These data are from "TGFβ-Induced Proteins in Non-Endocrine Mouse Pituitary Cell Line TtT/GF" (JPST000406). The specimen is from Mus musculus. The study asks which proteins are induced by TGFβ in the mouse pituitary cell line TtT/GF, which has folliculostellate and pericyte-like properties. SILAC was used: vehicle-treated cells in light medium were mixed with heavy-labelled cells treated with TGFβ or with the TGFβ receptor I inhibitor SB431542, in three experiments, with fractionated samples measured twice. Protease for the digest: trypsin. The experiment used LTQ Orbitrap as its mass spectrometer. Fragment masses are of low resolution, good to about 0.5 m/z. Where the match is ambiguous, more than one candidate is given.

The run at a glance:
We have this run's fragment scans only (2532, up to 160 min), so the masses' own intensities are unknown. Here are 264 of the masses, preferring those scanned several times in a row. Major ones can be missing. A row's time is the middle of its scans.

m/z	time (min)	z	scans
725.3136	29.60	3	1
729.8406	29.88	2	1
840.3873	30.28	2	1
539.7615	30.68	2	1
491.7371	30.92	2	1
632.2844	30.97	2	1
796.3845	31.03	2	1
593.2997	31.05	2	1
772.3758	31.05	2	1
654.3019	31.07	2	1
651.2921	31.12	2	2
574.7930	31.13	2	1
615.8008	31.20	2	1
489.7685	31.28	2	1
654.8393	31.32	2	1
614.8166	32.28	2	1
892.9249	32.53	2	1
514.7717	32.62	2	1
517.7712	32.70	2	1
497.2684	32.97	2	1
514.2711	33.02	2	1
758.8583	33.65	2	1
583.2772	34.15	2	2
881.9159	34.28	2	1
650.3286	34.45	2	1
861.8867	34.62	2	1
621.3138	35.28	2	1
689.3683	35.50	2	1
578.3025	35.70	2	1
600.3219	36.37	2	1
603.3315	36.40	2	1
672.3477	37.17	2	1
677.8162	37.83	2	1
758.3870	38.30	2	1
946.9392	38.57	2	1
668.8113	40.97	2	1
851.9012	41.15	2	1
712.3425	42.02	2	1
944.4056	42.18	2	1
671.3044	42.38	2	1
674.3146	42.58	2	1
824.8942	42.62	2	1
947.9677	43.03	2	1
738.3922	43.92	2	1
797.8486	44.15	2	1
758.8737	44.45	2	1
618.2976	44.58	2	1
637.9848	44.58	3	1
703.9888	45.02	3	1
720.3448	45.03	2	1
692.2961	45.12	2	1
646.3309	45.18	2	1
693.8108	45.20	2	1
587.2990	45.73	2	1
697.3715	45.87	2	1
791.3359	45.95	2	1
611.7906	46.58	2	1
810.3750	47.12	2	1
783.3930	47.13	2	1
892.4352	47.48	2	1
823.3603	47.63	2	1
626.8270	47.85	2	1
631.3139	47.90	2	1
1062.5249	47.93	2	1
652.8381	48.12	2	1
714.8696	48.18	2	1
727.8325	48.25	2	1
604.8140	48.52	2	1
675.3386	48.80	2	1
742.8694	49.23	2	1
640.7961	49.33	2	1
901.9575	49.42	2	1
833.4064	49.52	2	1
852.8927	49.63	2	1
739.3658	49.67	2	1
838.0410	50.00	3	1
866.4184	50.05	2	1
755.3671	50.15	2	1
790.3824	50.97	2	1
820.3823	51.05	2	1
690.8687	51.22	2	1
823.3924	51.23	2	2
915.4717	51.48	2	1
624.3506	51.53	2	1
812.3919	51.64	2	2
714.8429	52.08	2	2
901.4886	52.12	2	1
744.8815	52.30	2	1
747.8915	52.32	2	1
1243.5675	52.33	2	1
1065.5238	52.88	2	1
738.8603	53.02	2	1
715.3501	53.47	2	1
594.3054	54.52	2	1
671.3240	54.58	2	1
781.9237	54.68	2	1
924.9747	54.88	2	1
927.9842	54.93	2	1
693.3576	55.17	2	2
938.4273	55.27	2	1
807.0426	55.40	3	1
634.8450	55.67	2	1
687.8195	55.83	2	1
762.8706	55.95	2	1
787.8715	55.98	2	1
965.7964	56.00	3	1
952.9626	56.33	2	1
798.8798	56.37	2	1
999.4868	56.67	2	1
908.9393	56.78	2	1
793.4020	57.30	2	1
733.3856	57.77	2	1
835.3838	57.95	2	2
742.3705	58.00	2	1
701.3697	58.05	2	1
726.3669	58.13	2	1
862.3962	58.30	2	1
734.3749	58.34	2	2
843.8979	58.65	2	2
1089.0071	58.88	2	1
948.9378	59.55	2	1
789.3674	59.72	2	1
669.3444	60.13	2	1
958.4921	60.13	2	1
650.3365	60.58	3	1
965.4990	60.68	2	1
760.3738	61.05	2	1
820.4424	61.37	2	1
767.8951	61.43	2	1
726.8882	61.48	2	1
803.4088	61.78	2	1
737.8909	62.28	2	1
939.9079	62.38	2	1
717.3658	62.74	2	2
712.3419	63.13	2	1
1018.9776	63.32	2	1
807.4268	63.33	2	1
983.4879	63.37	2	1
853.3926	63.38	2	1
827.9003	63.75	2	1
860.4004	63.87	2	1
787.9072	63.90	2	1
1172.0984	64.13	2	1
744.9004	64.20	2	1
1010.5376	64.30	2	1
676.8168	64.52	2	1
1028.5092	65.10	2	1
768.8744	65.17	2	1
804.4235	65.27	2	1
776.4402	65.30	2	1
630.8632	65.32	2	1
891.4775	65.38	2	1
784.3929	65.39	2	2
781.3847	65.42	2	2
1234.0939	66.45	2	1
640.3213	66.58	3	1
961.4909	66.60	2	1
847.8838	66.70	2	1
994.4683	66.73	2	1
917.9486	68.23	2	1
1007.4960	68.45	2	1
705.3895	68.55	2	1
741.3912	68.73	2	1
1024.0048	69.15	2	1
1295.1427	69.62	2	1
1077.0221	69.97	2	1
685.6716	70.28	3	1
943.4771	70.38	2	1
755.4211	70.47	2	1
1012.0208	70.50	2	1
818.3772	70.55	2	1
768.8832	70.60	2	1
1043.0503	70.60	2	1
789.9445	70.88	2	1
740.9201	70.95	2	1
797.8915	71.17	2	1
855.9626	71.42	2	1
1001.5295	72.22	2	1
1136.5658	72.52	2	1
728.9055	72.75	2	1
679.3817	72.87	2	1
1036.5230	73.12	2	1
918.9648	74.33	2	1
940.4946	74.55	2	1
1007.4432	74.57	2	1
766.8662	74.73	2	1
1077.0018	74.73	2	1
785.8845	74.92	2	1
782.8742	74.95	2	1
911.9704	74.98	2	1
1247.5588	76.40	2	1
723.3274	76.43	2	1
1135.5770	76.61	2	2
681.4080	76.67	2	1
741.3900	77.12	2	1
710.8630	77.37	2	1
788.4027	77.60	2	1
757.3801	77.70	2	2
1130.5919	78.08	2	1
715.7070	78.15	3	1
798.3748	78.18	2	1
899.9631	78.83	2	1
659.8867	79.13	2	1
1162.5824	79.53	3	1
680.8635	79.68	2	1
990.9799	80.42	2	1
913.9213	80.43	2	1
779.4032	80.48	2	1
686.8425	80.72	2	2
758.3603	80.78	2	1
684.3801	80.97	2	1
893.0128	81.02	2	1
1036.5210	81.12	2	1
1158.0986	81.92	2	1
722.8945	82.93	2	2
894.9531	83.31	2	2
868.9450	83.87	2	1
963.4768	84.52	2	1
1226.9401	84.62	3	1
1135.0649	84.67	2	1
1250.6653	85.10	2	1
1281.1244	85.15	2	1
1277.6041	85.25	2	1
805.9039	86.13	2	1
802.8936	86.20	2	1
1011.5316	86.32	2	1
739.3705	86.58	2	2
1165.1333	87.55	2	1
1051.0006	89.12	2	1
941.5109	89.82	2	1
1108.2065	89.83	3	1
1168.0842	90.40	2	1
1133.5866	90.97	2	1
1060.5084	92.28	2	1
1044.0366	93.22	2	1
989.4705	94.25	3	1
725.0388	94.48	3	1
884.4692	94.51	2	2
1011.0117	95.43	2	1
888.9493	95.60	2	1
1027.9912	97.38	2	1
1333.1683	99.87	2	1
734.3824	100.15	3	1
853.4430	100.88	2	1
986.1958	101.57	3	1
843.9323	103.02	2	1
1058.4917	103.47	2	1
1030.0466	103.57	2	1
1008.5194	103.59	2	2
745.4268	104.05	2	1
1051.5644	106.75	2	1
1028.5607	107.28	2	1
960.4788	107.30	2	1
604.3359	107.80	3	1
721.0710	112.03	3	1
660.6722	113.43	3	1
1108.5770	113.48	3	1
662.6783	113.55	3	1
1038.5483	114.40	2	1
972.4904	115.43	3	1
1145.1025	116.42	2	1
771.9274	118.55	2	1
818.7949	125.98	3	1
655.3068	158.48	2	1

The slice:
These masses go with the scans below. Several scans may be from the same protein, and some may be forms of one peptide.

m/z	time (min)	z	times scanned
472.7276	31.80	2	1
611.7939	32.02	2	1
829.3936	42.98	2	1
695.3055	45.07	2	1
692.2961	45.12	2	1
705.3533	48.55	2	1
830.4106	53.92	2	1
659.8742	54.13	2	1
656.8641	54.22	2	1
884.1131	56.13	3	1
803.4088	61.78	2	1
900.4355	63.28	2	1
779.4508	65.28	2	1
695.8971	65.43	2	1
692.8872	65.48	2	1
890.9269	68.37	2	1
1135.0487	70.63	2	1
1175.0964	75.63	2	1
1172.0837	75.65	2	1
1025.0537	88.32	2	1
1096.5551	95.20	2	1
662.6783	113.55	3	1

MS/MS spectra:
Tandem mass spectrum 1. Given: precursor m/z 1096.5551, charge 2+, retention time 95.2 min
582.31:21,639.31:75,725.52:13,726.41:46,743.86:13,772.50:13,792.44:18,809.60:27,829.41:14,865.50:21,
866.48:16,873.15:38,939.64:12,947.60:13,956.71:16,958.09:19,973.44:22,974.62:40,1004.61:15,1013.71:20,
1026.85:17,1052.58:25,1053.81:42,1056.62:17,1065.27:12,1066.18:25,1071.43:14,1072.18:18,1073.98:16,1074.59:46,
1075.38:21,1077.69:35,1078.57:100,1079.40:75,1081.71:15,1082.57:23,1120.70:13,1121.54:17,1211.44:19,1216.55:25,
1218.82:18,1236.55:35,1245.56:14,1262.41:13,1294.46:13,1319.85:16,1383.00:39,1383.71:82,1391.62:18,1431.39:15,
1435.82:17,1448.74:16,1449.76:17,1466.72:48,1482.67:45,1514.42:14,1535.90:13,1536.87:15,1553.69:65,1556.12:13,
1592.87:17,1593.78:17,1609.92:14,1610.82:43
Shortlist:
  ILQNIQVFDFTFSPEEMK[Label:13C(6)], probability 99%
Protein: Aldo-keto reductase family 1 member A1 (Akr1a1, Q9JII6)
Fragment annotation: 639.31: y5; 726.41: y6; 873.15: y7; 974.62: y8; 1121.54: y9; 1236.55: y10; 1383.71: y11; 1482.67: y12; 1610.82: y13; 582.31: b5; 809.60: b7; 956.71: b8; 1071.43: b9; 1218.82: b10; 1319.85: b11; 1466.72: b12; 1553.69: b13; 792.44: b7-NH3; 939.64: b8-NH3; 1448.74: b12-H2O; 1449.76: b12-NH3; 1535.90: b13-H2O; 1536.87: b13-NH3

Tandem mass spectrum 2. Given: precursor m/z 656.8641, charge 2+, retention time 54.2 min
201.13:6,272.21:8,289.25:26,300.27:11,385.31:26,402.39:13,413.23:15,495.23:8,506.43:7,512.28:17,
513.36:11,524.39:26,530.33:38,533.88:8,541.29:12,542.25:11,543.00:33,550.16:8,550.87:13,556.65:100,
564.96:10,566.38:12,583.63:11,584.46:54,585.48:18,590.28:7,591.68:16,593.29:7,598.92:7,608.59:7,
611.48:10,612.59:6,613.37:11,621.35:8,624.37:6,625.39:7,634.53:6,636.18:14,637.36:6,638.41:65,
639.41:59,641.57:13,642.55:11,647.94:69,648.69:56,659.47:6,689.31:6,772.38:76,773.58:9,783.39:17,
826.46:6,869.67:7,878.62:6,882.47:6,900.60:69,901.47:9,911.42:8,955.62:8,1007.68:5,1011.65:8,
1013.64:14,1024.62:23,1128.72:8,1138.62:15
Shortlist:
  LADIQIEQLNR, probability 99%
Protein: Prefoldin subunit 1 (Pfdn1, Q9CWM4)
Fragment annotation: 289.25: y2; 402.39: y3; 530.33: y4; 659.47: y5; 772.38: y6; 900.60: y7; 1013.64: y8; 1128.72: y9; 564.96: y9(2+); 300.27: b3; 413.23: b4; 541.29: b5; 783.39: b7; 911.42: b8; 1024.62: b9; 1138.62: b10; 512.28: y4-H2O; 882.47: y7-H2O; 524.39: b5-NH3; 1007.68: b9-NH3; 385.31: a4; 272.21: a3 or y2-NH3; 647.94: prec-H2O(2+); 773.58: y6 isotope; 901.47: y7 isotope

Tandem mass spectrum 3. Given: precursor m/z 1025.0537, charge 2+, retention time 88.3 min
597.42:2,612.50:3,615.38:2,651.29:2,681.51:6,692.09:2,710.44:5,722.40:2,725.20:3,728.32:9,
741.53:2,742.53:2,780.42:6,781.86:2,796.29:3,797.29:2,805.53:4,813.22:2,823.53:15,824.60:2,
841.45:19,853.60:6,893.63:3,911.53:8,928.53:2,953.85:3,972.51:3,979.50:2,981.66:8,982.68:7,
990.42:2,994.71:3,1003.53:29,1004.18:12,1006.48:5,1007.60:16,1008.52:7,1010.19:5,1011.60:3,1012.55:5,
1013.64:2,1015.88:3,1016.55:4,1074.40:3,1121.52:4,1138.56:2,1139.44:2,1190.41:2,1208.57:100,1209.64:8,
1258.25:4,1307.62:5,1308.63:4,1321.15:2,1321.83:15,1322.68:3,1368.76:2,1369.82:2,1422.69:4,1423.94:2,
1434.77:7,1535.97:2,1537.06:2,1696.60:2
Shortlist:
  ATSELILLPVTGLEC[Carbamidomethyl]VGDR[Label:13C(6)], probability 90%
Protein: tRNA (34-2'-O)-methyltransferase regulator WDR6 (Wdr6, Q99ME2)
Fragment annotation: 911.53: y8; 1012.55: y9; 1208.57: y11; 1321.83: y12; 1434.77: y13; 615.38: b6; 728.32: b7; 841.45: b8; 1138.56: b11; 597.42: b6-H2O; 710.44: b7-H2O; 823.53: b8-H2O; 824.60: b8-H2O isotope; 1013.64: y9 isotope; 1209.64: y11 isotope; 1322.68: y12 isotope

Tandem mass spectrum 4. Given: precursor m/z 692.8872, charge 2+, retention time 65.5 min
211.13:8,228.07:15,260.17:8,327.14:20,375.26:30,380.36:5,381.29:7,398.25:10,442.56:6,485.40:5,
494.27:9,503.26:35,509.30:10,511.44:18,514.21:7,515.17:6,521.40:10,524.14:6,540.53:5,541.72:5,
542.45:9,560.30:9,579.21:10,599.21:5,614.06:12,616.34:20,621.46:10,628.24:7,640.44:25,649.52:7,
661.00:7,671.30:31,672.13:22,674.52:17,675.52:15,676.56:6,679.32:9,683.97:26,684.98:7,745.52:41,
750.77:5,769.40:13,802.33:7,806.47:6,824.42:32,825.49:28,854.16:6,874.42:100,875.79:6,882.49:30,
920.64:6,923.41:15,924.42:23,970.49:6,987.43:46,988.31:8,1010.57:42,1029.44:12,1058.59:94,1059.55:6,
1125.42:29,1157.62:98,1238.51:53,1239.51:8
Shortlist:
  VQVALEELQDLK, probability 99%
Protein: Cytoplasmic dynein 1 heavy chain 1 (Dync1h1, Q9JHU4)
Fragment annotation: 260.17: y2; 375.26: y3; 503.26: y4; 616.34: y5; 745.52: y6; 874.42: y7; 987.43: y8; 1058.59: y9; 1157.62: y10; 579.21: y10(2+); 228.07: b2; 327.14: b3; 398.25: b4; 511.44: b5; 640.44: b6; 769.40: b7; 882.49: b8; 1010.57: b9; 1125.42: b10; 1238.51: b11; 970.49: y8-NH3; 211.13: b2-NH3; 380.36: b4-H2O; 381.29: b4-NH3; 494.27: b5-NH3; 683.97: prec-H2O(2+); 988.31: y8 isotope; 1059.55: y9 isotope; 1239.51: b11 isotope

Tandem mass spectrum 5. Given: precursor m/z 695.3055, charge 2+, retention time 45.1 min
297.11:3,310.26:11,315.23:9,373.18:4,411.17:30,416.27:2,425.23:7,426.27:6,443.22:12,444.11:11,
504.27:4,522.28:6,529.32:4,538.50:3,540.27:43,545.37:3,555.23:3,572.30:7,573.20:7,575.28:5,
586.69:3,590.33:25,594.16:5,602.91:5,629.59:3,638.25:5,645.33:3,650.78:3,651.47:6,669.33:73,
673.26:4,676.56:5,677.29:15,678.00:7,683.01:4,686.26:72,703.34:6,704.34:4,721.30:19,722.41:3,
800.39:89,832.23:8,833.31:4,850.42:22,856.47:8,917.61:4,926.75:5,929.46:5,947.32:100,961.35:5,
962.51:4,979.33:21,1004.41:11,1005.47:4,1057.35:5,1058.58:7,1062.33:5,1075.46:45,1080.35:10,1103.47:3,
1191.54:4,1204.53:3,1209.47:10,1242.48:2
Shortlist:
  GGAEQFMEETER[Label:13C(6)], probability 99%
Protein: T-complex protein 1 subunit eta (Cct7, P80313)
Fragment annotation: 310.26: y2; 411.17: y3; 540.27: y4; 669.33: y5; 800.39: y6; 947.32: y7; 1075.46: y8; 1204.53: y9; 602.91: y9(2+); 315.23: b4; 443.22: b5; 590.33: b6; 721.30: b7; 850.42: b8; 979.33: b9; 1080.35: b10; 1209.47: b11; 522.28: y4-H2O; 929.46: y7-H2O; 297.11: b4-H2O; 425.23: b5-H2O; 572.30: b6-H2O; 573.20: b6-NH3; 703.34: b7-H2O; 832.23: b8-H2O; 961.35: b9-H2O; 1062.33: b10-H2O; 1191.54: b11-H2O; 686.26: prec-H2O(2+); 722.41: b7 isotope

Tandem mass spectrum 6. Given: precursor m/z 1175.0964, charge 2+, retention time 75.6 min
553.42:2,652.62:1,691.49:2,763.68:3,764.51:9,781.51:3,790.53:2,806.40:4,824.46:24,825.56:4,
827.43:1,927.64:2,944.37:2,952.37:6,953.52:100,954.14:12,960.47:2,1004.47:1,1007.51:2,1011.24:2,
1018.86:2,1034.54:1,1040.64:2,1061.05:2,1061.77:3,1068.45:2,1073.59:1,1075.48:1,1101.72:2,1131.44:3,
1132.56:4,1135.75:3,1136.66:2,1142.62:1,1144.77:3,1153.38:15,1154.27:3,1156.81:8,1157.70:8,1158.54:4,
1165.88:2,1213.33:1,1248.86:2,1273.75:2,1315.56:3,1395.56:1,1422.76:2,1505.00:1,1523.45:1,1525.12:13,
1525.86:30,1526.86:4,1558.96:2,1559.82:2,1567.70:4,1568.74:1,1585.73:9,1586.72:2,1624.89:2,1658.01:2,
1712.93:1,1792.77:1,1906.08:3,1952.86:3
Shortlist:
  VQTDPPSVPIC[Carbamidomethyl]DLYPNGVFPK[Label:13C(6)], probability 99%
Protein: Methionine aminopeptidase 2 (Metap2, O08663)
Fragment annotation: 764.51: y7; 927.64: y8; 1315.56: y11; 1525.86: y13; 763.68: y13(2+); 1906.08: y17; 953.52: y17(2+); 1061.77: y19(2+); 824.46: b8; 1585.73: b14; 1952.86: b18; 806.40: b8-H2O; 1567.70: b14-H2O; 825.56: b8 isotope; 1526.86: y13 isotope; 1586.72: b14 isotope

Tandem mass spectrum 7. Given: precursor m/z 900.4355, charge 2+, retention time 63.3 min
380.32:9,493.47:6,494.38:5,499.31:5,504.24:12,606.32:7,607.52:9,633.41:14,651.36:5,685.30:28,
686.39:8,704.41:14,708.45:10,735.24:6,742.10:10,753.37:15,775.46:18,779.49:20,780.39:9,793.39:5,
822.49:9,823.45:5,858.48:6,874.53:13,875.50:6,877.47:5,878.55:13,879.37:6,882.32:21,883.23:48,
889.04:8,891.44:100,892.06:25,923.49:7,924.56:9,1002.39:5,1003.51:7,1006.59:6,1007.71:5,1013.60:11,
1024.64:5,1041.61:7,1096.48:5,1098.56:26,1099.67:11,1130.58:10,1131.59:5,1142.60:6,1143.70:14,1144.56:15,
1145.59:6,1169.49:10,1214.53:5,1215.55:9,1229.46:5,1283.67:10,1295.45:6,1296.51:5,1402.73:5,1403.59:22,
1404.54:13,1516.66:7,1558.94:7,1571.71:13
Shortlist:
  QLC[Carbamidomethyl]DNAGFDATNILNK[Label:13C(6)], probability 99%
Protein: T-complex protein 1 subunit eta (Cct7, P80313)
Fragment annotation: 380.32: y3; 493.47: y4; 607.52: y5; 708.45: y6; 779.49: y7; 1041.61: y9; 1098.56: y10; 1169.49: y11; 1283.67: y12; 877.47: y8-NH3; 1024.64: y9-NH3; 633.41: y12-H2O(2+); 499.31: b4-H2O; 685.30: b6-NH3; 1003.51: b9-H2O; 1402.73: b13-H2O; 1403.59: b13-NH3; 1516.66: b14-NH3; 891.44: prec-H2O(2+); 686.39: b6-NH3 isotope; 780.39: y7 isotope; 1099.67: y10 isotope; 1404.54: b13-NH3 isotope

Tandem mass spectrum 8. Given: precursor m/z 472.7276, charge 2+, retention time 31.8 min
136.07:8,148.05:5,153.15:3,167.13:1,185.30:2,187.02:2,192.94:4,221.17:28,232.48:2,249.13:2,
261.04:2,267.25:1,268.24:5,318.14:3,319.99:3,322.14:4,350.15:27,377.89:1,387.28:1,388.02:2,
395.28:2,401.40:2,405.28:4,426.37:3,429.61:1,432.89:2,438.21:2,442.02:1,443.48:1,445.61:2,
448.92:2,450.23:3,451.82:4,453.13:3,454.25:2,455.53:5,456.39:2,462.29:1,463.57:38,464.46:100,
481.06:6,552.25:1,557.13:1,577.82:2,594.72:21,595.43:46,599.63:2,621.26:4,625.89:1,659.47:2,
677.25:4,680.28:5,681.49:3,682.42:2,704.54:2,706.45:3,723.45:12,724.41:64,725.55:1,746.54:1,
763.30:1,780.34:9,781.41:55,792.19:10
Shortlist:
  YGEMPVDK[Label:13C(6)], probability 99%
Protein: Scaffold protein ILK (Ilk, O55222)
Fragment annotation: 153.15: y1; 268.24: y2; 595.43: y5; 724.41: y6; 781.41: y7; 221.17: b2; 350.15: b3; 677.25: b6; 792.19: b7; 706.45: y6-H2O; 322.14: a3; 463.57: prec-H2O(2+); 725.55: y6 isotope

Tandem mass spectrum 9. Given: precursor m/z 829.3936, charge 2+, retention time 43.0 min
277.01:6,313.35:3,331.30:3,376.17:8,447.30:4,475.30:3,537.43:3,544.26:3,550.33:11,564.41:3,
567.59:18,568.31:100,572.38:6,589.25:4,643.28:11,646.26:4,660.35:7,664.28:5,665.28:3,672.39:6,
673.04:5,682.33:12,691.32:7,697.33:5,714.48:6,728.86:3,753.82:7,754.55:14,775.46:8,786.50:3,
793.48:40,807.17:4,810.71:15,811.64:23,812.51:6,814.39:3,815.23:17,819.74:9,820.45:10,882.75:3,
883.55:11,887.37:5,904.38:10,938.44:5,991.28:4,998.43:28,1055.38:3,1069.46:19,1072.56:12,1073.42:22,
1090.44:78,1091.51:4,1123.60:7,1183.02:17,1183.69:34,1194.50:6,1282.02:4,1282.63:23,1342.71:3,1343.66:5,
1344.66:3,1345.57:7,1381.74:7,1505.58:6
Shortlist:
  YLVVNADEGEPGTC[Carbamidomethyl]K[Label:13C(6)], probability 99%
Protein: NADH dehydrogenase [ubiquinone] flavoprotein 1, mitochondrial (Ndufv1, Q91YT0)
Fragment annotation: 313.35: y2; 568.31: y5; 697.33: y6; 754.55: y7; 883.55: y8; 998.43: y9; 1069.46: y10; 1183.69: y11; 1282.63: y12; 1381.74: y13; 691.32: y13(2+); 277.01: b2; 376.17: b3; 475.30: b4; 589.25: b5; 660.35: b6; 775.46: b7; 904.38: b8; 1090.44: b10; 1345.57: b13; 1505.58: b14; 550.33: y5-H2O; 682.33: y13-H2O(2+); 572.38: b5-NH3; 643.28: b6-NH3; 887.37: b8-NH3; 1072.56: b10-H2O; 1073.42: b10-NH3; 447.30: a4; 820.45: prec-H2O(2+); 1091.51: b10 isotope

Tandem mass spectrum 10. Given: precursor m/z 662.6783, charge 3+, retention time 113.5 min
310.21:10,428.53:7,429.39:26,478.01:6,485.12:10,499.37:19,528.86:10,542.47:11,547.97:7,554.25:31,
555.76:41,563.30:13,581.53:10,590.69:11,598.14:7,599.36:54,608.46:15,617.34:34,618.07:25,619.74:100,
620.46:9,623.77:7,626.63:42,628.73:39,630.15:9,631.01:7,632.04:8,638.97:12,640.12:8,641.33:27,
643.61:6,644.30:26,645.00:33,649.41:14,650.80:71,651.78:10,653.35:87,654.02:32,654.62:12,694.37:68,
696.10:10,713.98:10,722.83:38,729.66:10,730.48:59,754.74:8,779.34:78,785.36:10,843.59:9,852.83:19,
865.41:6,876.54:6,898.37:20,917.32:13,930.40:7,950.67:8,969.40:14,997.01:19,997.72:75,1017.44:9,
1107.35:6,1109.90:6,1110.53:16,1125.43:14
Shortlist:
  VPSTEAEALASSLMGLFEK[Label:13C(6)], probability 99%
Protein: Rab GDP dissociation inhibitor beta (Gdi2, Q61598)
Fragment annotation: 429.39: y3; 542.47: y4; 599.36: y5; 730.48: y6; 843.59: y7; 930.40: y8; 1017.44: y9; 785.36: b8; 898.37: b9; 969.40: b10; 528.86: b11(2+); 628.73: b13(2+); 694.37: b14(2+); 722.83: b15(2+); 779.34: b16(2+); 852.83: b17(2+); 563.30: b12-H2O(2+)

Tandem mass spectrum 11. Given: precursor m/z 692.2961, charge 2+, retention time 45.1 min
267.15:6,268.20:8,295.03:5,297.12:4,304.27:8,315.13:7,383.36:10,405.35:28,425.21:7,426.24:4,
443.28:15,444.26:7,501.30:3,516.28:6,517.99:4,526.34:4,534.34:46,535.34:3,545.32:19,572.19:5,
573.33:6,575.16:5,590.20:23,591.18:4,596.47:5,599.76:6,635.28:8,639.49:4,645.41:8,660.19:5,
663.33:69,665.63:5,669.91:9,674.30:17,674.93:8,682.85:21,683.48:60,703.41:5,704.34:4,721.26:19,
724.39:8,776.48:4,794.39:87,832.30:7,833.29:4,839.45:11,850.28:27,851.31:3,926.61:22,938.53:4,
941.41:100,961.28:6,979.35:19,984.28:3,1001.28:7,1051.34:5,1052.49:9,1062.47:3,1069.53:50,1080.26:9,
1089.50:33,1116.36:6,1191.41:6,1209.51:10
Relative to scan 5, this peptide measures about 6.02 Da lighter. Recurring here: scan 5's b4, b5, b6, b7, b8, b9, b10 and b11. Shifted by that mass: scan 5's y2 to 304.27, y3 to 405.35, y4 to 534.34, y5 to 663.33, y6 to 794.39.
Shortlist:
  GGAEQFMEETER, probability 99%
Protein: T-complex protein 1 subunit eta (Cct7, P80313)
Fragment annotation: 304.27: y2; 405.35: y3; 534.34: y4; 663.33: y5; 794.39: y6; 941.41: y7; 1069.53: y8; 599.76: y9(2+); 635.28: y10(2+); 315.13: b4; 443.28: b5; 590.20: b6; 721.26: b7; 850.28: b8; 979.35: b9; 1080.26: b10; 1209.51: b11; 516.28: y4-H2O; 645.41: y5-H2O; 776.48: y6-H2O; 1051.34: y8-H2O; 297.12: b4-H2O; 425.21: b5-H2O; 572.19: b6-H2O; 573.33: b6-NH3; 703.41: b7-H2O; 832.30: b8-H2O; 961.28: b9-H2O; 1062.47: b10-H2O; 1191.41: b11-H2O; 1052.49: y8-NH3 or a10; 683.48: prec-H2O(2+); 591.18: b6 isotope; 851.31: b8 isotope

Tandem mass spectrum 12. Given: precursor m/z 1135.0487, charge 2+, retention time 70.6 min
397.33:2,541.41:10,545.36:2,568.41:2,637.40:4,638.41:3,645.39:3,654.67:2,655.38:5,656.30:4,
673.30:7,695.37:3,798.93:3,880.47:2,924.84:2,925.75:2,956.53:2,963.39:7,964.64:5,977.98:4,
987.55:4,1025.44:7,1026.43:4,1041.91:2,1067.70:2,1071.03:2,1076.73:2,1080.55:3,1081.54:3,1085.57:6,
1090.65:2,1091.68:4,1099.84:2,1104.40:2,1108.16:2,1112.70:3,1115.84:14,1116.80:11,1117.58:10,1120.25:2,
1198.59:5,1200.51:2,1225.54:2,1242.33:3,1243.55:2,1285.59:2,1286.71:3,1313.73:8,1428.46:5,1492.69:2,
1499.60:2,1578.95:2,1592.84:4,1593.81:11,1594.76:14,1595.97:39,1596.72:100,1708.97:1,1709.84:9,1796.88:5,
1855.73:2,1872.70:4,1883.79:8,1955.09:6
Shortlist:
  WQASSLPADDLC[Carbamidomethyl]TENAIMLK[Label:13C(6)], probability 99%
Protein: Cytoplasmic dynein 1 heavy chain 1 (Dync1h1, Q9JHU4)
Fragment annotation: 397.33: y3; 695.37: y6; 1085.57: y9; 1198.59: y10; 1313.73: y11; 1499.60: y13; 1596.72: y14; 798.93: y14(2+); 1709.84: y15; 1796.88: y16; 1883.79: y17; 1955.09: y18; 977.98: y18(2+); 673.30: b6; 956.53: b9; 1872.70: b17; 655.38: b6-H2O; 1855.73: b17-NH3; 645.39: a6

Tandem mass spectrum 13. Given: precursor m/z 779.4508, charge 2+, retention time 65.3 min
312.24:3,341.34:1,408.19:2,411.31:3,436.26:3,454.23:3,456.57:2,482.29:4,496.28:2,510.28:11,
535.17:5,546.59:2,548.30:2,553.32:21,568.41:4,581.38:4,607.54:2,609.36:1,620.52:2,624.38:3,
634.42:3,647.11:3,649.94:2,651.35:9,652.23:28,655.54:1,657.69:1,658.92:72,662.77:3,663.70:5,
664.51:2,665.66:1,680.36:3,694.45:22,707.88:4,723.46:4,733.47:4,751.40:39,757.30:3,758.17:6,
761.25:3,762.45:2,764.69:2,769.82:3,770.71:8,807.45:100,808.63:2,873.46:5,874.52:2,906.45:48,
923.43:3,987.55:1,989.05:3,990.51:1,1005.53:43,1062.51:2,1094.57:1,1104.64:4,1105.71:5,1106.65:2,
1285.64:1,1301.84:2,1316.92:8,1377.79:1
Shortlist:
  VAAPDVVVPTLDTVR[Label:13C(6)], probability 99%
Protein: Cytoplasmic dynein 1 heavy chain 1 (Dync1h1, Q9JHU4)
Fragment annotation: 496.28: y4; 609.36: y5; 807.45: y7; 906.45: y8; 1005.53: y9; 1104.64: y10; 1316.92: y12; 658.92: y12(2+); 694.45: y13(2+); 454.23: b5; 553.32: b6; 652.23: b7; 751.40: b8; 436.26: b5-H2O; 535.17: b6-H2O; 634.42: b7-H2O; 733.47: b8-H2O; 624.38: a7; 723.46: a8; 770.71: prec-H2O(2+); 808.63: y7 isotope

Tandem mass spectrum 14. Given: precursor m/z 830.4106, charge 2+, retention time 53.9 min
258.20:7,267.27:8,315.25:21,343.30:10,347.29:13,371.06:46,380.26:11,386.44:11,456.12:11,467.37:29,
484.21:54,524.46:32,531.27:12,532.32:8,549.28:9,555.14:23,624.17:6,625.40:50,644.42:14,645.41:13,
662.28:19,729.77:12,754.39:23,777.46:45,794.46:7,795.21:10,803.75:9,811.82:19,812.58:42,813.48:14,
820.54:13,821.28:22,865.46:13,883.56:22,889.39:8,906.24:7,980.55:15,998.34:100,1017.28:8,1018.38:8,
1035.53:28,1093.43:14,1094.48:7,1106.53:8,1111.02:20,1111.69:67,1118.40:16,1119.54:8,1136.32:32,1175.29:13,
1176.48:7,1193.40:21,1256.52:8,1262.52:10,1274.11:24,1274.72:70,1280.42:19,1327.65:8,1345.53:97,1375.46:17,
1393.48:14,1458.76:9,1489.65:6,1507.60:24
Shortlist:
  NSIAYLDEETGSLNK[Label:13C(6)], probability 99%
Protein: Collagen alpha-2(I) chain (Col1a2, Q01149)
Fragment annotation: 267.27: y2; 380.26: y3; 467.37: y4; 524.46: y5; 625.40: y6; 754.39: y7; 883.56: y8; 998.34: y9; 1111.69: y10; 1274.72: y11; 1345.53: y12; 1458.76: y13; 315.25: b3; 386.44: b4; 549.28: b5; 662.28: b6; 777.46: b7; 906.24: b8; 1035.53: b9; 1136.32: b10; 1193.40: b11; 1280.42: b12; 1507.60: b14; 865.46: y8-H2O; 980.55: y9-H2O; 1327.65: y12-H2O; 531.27: b5-H2O; 644.42: b6-H2O; 889.39: b8-NH3; 1017.28: b9-H2O; 1018.38: b9-NH3; 1118.40: b10-H2O; 1262.52: b12-H2O; 1489.65: b14-H2O; 821.28: prec-H2O(2+)

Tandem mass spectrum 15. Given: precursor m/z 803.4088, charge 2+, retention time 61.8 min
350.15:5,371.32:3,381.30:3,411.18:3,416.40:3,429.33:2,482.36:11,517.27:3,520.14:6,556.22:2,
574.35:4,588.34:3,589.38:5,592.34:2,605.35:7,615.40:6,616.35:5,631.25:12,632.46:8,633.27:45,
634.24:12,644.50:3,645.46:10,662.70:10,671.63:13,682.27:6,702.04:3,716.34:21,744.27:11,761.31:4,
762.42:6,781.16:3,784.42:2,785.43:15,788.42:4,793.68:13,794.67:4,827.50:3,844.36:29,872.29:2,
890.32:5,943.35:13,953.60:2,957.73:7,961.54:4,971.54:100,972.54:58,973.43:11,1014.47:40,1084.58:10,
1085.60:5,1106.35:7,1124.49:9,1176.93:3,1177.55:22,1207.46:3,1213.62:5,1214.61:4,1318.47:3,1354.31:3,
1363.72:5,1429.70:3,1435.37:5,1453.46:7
Shortlist:
  ELGEYGLQAYTEVK[Label:13C(6)], probability 99%
Protein: Aldehyde dehydrogenase, mitochondrial (Aldh2, P47738)
Fragment annotation: 381.30: y3; 482.36: y4; 645.46: y5; 716.34: y6; 844.36: y7; 1014.47: y9; 1177.55: y10; 589.38: y10(2+); 1363.72: y12; 682.27: y12(2+); 592.34: b5; 762.42: b7; 890.32: b8; 961.54: b9; 1124.49: b10; 411.18: b4-H2O; 631.25: b6-H2O; 744.27: b7-H2O; 872.29: b8-H2O; 943.35: b9-H2O; 1207.46: b11-H2O

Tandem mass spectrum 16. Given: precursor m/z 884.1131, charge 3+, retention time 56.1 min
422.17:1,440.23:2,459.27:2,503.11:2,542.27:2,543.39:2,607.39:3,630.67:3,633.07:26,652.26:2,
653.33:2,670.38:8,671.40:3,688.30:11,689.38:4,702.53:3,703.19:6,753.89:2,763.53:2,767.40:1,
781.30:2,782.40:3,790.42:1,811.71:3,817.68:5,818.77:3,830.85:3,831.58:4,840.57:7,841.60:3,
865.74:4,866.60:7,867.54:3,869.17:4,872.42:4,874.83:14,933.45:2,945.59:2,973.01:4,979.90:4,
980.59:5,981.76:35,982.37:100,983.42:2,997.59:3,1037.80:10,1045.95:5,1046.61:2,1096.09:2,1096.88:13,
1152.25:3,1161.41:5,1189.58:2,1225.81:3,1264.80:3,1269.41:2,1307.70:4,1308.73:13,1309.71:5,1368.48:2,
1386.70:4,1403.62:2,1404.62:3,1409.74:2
Shortlist:
  ISEETQPETEELPPVAHGVPITDR[Label:13C(6)], probability 99%
Protein: Protein IMPACT (Impact, O55091)
Fragment annotation: 607.39: y5; 763.53: y7; 1264.80: y12; 633.07: y12(2+); 869.17: y16(2+); 982.37: y18(2+); 1045.95: y19(2+); 1096.88: y20(2+); 1225.81: y22(2+); 1269.41: y23(2+); 688.30: b6; 1386.70: b12; 670.38: b6-H2O; 671.40: b6-H2O isotope

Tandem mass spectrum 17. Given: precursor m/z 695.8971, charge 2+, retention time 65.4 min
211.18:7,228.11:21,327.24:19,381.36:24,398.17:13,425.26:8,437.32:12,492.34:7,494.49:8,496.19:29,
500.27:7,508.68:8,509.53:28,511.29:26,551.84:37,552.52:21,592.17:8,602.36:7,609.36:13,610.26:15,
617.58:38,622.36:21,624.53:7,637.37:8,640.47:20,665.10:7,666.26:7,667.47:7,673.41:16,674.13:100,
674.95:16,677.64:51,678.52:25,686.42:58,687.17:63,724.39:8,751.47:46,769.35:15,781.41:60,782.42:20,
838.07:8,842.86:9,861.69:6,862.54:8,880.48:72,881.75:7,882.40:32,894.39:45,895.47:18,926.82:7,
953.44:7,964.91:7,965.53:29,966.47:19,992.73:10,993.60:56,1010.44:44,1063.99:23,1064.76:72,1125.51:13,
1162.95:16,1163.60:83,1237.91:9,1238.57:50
Compared with scan 4, the neutral mass is about 6.02 Da heavier. Shared peaks include scan 4's b4, b5, b6, b7, b8, b9, b10 and b11. Shifted by that mass: scan 4's y3 to 381.36, y4 to 509.53, y5 to 622.36, y6 to 751.47, y7 to 880.48.
Shortlist:
  VQVALEELQDLK[Label:13C(6)], probability 99%
Protein: Cytoplasmic dynein 1 heavy chain 1 (Dync1h1, Q9JHU4)
Fragment annotation: 381.36: y3; 509.53: y4; 622.36: y5; 751.47: y6; 880.48: y7; 993.60: y8; 1064.76: y9; 1163.60: y10; 228.11: b2; 327.24: b3; 398.17: b4; 511.29: b5; 640.47: b6; 769.35: b7; 882.40: b8; 1010.44: b9; 1125.51: b10; 1238.57: b11; 492.34: y4-NH3; 862.54: y7-H2O; 211.18: b2-NH3; 494.49: b5-NH3; 687.17: prec-H2O(2+)

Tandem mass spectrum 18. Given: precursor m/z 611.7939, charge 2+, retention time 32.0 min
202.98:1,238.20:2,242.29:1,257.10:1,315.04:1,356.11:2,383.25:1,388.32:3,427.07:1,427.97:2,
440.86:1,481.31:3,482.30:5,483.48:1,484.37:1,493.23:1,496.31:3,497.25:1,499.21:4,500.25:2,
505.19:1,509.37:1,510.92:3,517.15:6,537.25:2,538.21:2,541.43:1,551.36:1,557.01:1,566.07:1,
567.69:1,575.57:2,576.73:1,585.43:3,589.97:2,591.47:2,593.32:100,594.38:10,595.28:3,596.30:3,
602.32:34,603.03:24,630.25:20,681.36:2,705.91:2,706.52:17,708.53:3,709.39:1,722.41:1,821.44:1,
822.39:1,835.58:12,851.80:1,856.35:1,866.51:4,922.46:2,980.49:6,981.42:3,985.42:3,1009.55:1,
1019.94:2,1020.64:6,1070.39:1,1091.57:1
Shortlist:
  MAGQEIPEEGR[Label:13C(6)], probability 99%
Protein: WW domain-binding protein 11 (Wbp11, Q923D5)
Fragment annotation: 496.31: y4; 593.32: y5; 706.52: y6; 835.58: y7; 482.30: y8(2+); 1020.64: y9; 510.92: y9(2+); 388.32: b4; 517.15: b5; 630.25: b6; 985.42: b9; 499.21: b5-H2O; 603.03: prec-H2O(2+); 497.25: y4 isotope; 594.38: y5 isotope

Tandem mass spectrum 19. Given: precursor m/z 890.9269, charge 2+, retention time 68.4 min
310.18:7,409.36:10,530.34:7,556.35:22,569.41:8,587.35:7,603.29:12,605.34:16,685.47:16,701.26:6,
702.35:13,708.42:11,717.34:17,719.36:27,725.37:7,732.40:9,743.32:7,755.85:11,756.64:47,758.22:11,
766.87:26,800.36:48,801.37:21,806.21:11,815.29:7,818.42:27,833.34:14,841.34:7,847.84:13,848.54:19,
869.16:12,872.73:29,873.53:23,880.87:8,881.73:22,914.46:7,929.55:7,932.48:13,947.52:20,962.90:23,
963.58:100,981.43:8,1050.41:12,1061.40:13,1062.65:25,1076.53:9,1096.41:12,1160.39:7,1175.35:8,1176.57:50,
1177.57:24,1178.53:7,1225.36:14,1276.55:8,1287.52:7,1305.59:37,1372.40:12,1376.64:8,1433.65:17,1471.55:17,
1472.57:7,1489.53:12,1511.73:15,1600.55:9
Shortlist:
  TFVQENVYDEFVER[Label:13C(6)], probability 99%
Protein: Aldehyde dehydrogenase, mitochondrial (Aldh2, P47738)
Fragment annotation: 310.18: y2; 409.36: y3; 556.35: y4; 685.47: y5; 800.36: y6; 963.58: y7; 1062.65: y8; 1176.57: y9; 1305.59: y10; 1433.65: y11; 717.34: y11(2+); 766.87: y12(2+); 605.34: b5; 719.36: b6; 818.42: b7; 981.43: b8; 1096.41: b9; 1471.55: b12; 1287.52: y10-H2O; 587.35: b5-H2O; 701.26: b6-H2O; 702.35: b6-NH3; 1177.57: y9 isotope; 1472.57: b12 isotope

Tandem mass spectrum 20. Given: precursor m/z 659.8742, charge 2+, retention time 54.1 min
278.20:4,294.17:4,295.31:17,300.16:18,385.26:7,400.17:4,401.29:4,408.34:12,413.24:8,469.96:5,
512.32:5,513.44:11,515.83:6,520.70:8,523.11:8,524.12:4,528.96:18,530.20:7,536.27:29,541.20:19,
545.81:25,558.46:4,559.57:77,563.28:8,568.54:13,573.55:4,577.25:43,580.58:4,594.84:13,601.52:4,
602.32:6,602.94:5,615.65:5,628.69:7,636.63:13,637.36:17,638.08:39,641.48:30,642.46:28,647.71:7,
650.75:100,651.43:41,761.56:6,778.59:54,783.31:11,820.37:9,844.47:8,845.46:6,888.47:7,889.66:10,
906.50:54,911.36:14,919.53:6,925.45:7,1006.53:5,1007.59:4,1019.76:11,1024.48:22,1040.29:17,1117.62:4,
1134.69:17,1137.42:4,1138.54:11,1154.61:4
Against scan 2, this peptide measures about 6.02 Da heavier. Shared peaks include that scan's b3, b4, b5, b7, b8, b9 and b10. Shifted by that mass: that scan's y2 to 295.31, y3 to 408.34, y4 to 536.27, y6 to 778.59, y7 to 906.50.
Shortlist:
  LADIQIEQLNR[Label:13C(6)], probability 99%
Protein: Prefoldin subunit 1 (Pfdn1, Q9CWM4)
Fragment annotation: 295.31: y2; 408.34: y3; 536.27: y4; 778.59: y6; 906.50: y7; 1019.76: y8; 1134.69: y9; 300.16: b3; 413.24: b4; 541.20: b5; 783.31: b7; 911.36: b8; 1024.48: b9; 1138.54: b10; 278.20: y2-NH3; 761.56: y6-NH3; 888.47: y7-H2O; 1117.62: y9-NH3; 637.36: b6-NH3; 1006.53: b9-H2O; 385.26: a4; 650.75: prec-H2O(2+)

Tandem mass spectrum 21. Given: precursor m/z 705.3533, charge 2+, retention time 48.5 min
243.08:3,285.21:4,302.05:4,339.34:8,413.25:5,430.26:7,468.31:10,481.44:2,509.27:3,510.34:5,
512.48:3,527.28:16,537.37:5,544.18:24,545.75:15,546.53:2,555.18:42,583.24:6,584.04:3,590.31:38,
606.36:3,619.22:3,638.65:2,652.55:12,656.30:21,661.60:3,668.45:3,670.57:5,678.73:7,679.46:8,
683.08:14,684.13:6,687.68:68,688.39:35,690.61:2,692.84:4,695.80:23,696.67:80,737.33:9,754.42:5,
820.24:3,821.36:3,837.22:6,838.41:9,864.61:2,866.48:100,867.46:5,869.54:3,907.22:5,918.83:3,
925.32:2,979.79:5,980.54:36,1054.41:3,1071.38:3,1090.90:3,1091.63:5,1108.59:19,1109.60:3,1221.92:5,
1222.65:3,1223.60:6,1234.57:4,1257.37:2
Shortlist:
  WDQNPLTSESVK[Label:13C(6)], probability 99%
Protein: Phosphopentomutase (Pgm2, Q7TSV4)
Fragment annotation: 339.34: y3; 468.31: y4; 555.18: y5; 656.30: y6; 866.48: y8; 980.54: y9; 1108.59: y10; 1223.60: y11; 302.05: b2; 430.26: b3; 544.18: b4; 754.42: b6; 1071.38: b9; 537.37: y5-H2O; 1091.63: y10-NH3; 545.75: y10-H2O(2+); 413.25: b3-NH3; 527.28: b4-NH3; 737.33: b6-NH3; 838.41: b7-NH3; 925.32: b8-NH3; 1054.41: b9-NH3; 696.67: prec-H2O(2+); 867.46: y8 isotope; 1109.60: y10 isotope

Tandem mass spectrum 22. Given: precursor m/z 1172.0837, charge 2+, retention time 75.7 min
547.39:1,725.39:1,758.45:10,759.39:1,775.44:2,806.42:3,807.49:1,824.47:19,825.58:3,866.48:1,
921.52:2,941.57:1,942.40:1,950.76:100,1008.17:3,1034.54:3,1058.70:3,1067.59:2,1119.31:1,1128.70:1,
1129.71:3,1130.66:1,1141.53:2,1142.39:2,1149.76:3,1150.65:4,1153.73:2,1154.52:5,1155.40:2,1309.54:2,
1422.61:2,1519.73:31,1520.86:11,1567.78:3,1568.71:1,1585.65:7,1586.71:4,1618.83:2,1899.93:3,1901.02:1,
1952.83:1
Relative to scan 6, the neutral mass is about 6.03 Da lighter. Shared peaks include scan 6's b8 and b14. Moved by the same mass, divided by the ion's charge: scan 6's y7 to 758.45, y13 to 1519.73, y17 to 1899.93, y17(2+) to 950.76, y19(2+) to 1058.70.
Shortlist:
  VQTDPPSVPIC[Carbamidomethyl]DLYPNGVFPK, probability 99%
Protein: Methionine aminopeptidase 2 (Metap2, O08663)
Fragment annotation: 547.39: y5; 758.45: y7; 1149.76: y10; 1519.73: y13; 1899.93: y17; 950.76: y17(2+); 1008.17: y18(2+); 1058.70: y19(2+); 824.47: b8; 1585.65: b14; 806.42: b8-H2O; 1567.78: b14-H2O; 759.39: y7 isotope; 825.58: b8 isotope; 1520.86: y13 isotope; 1586.71: b14 isotope; 1901.02: y17 isotope

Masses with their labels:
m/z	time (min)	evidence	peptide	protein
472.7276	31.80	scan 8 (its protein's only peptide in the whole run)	YGEMPVDK[Label:13C(6)]	Ilk (rests on one peptide)
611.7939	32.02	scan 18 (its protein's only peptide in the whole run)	MAGQEIPEEGR[Label:13C(6)]	Wbp11 (rests on one peptide)
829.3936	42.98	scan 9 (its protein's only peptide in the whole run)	YLVVNADEGEPGTC[Carbamidomethyl]K[Label:13C(6)]	Ndufv1 (rests on one peptide)
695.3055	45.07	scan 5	GGAEQFMEETER[Label:13C(6)]	Cct7
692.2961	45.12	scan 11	GGAEQFMEETER	Cct7
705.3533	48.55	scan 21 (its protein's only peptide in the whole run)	WDQNPLTSESVK[Label:13C(6)]	Pgm2 (rests on one peptide)
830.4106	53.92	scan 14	NSIAYLDEETGSLNK[Label:13C(6)]	Col1a2
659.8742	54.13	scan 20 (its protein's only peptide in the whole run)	LADIQIEQLNR[Label:13C(6)]	Pfdn1 (rests on one peptide)
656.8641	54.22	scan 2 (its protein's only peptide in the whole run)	LADIQIEQLNR	Pfdn1 (rests on one peptide)
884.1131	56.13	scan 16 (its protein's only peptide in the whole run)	ISEETQPETEELPPVAHGVPITDR[Label:13C(6)]	Impact (rests on one peptide)
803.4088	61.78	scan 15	ELGEYGLQAYTEVK[Label:13C(6)]	Aldh2
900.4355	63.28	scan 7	QLC[Carbamidomethyl]DNAGFDATNILNK[Label:13C(6)]	Cct7
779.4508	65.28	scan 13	VAAPDVVVPTLDTVR[Label:13C(6)]	Dync1h1
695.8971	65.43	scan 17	VQVALEELQDLK[Label:13C(6)]	Dync1h1
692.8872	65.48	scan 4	VQVALEELQDLK	Dync1h1
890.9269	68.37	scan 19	TFVQENVYDEFVER[Label:13C(6)]	Aldh2
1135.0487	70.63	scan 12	WQASSLPADDLC[Carbamidomethyl]TENAIMLK[Label:13C(6)]	Dync1h1
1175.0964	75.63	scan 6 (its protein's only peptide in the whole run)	VQTDPPSVPIC[Carbamidomethyl]DLYPNGVFPK[Label:13C(6)]	Metap2 (rests on one peptide)
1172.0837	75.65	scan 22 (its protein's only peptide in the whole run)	VQTDPPSVPIC[Carbamidomethyl]DLYPNGVFPK	Metap2 (rests on one peptide)
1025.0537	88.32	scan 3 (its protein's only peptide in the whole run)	ATSELILLPVTGLEC[Carbamidomethyl]VGDR[Label:13C(6)]	Wdr6 (rests on one peptide)
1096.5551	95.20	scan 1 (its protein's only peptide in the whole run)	ILQNIQVFDFTFSPEEMK[Label:13C(6)]	Akr1a1 (rests on one peptide)
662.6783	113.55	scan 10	VPSTEAEALASSLMGLFEK[Label:13C(6)]	Gdi2

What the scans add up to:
- Scans 4, 12, 13 and 17: 3 peptides of Cytoplasmic dynein 1 heavy chain 1 (Dync1h1, Q9JHU4). These scans cover residues 1317-1328, 2560-2574 and 3560-3579 of its 4644 residues.
- Scans 5, 7 and 11: 2 peptides of T-complex protein 1 subunit eta (Cct7, P80313). These scans cover residues 376-387 and 448-463 of its 544 residues.
- Scans 15 and 19: 2 peptides of Aldehyde dehydrogenase, mitochondrial (Aldh2, P47738). These scans cover residues 327-340 and 495-508 of its 519 residues.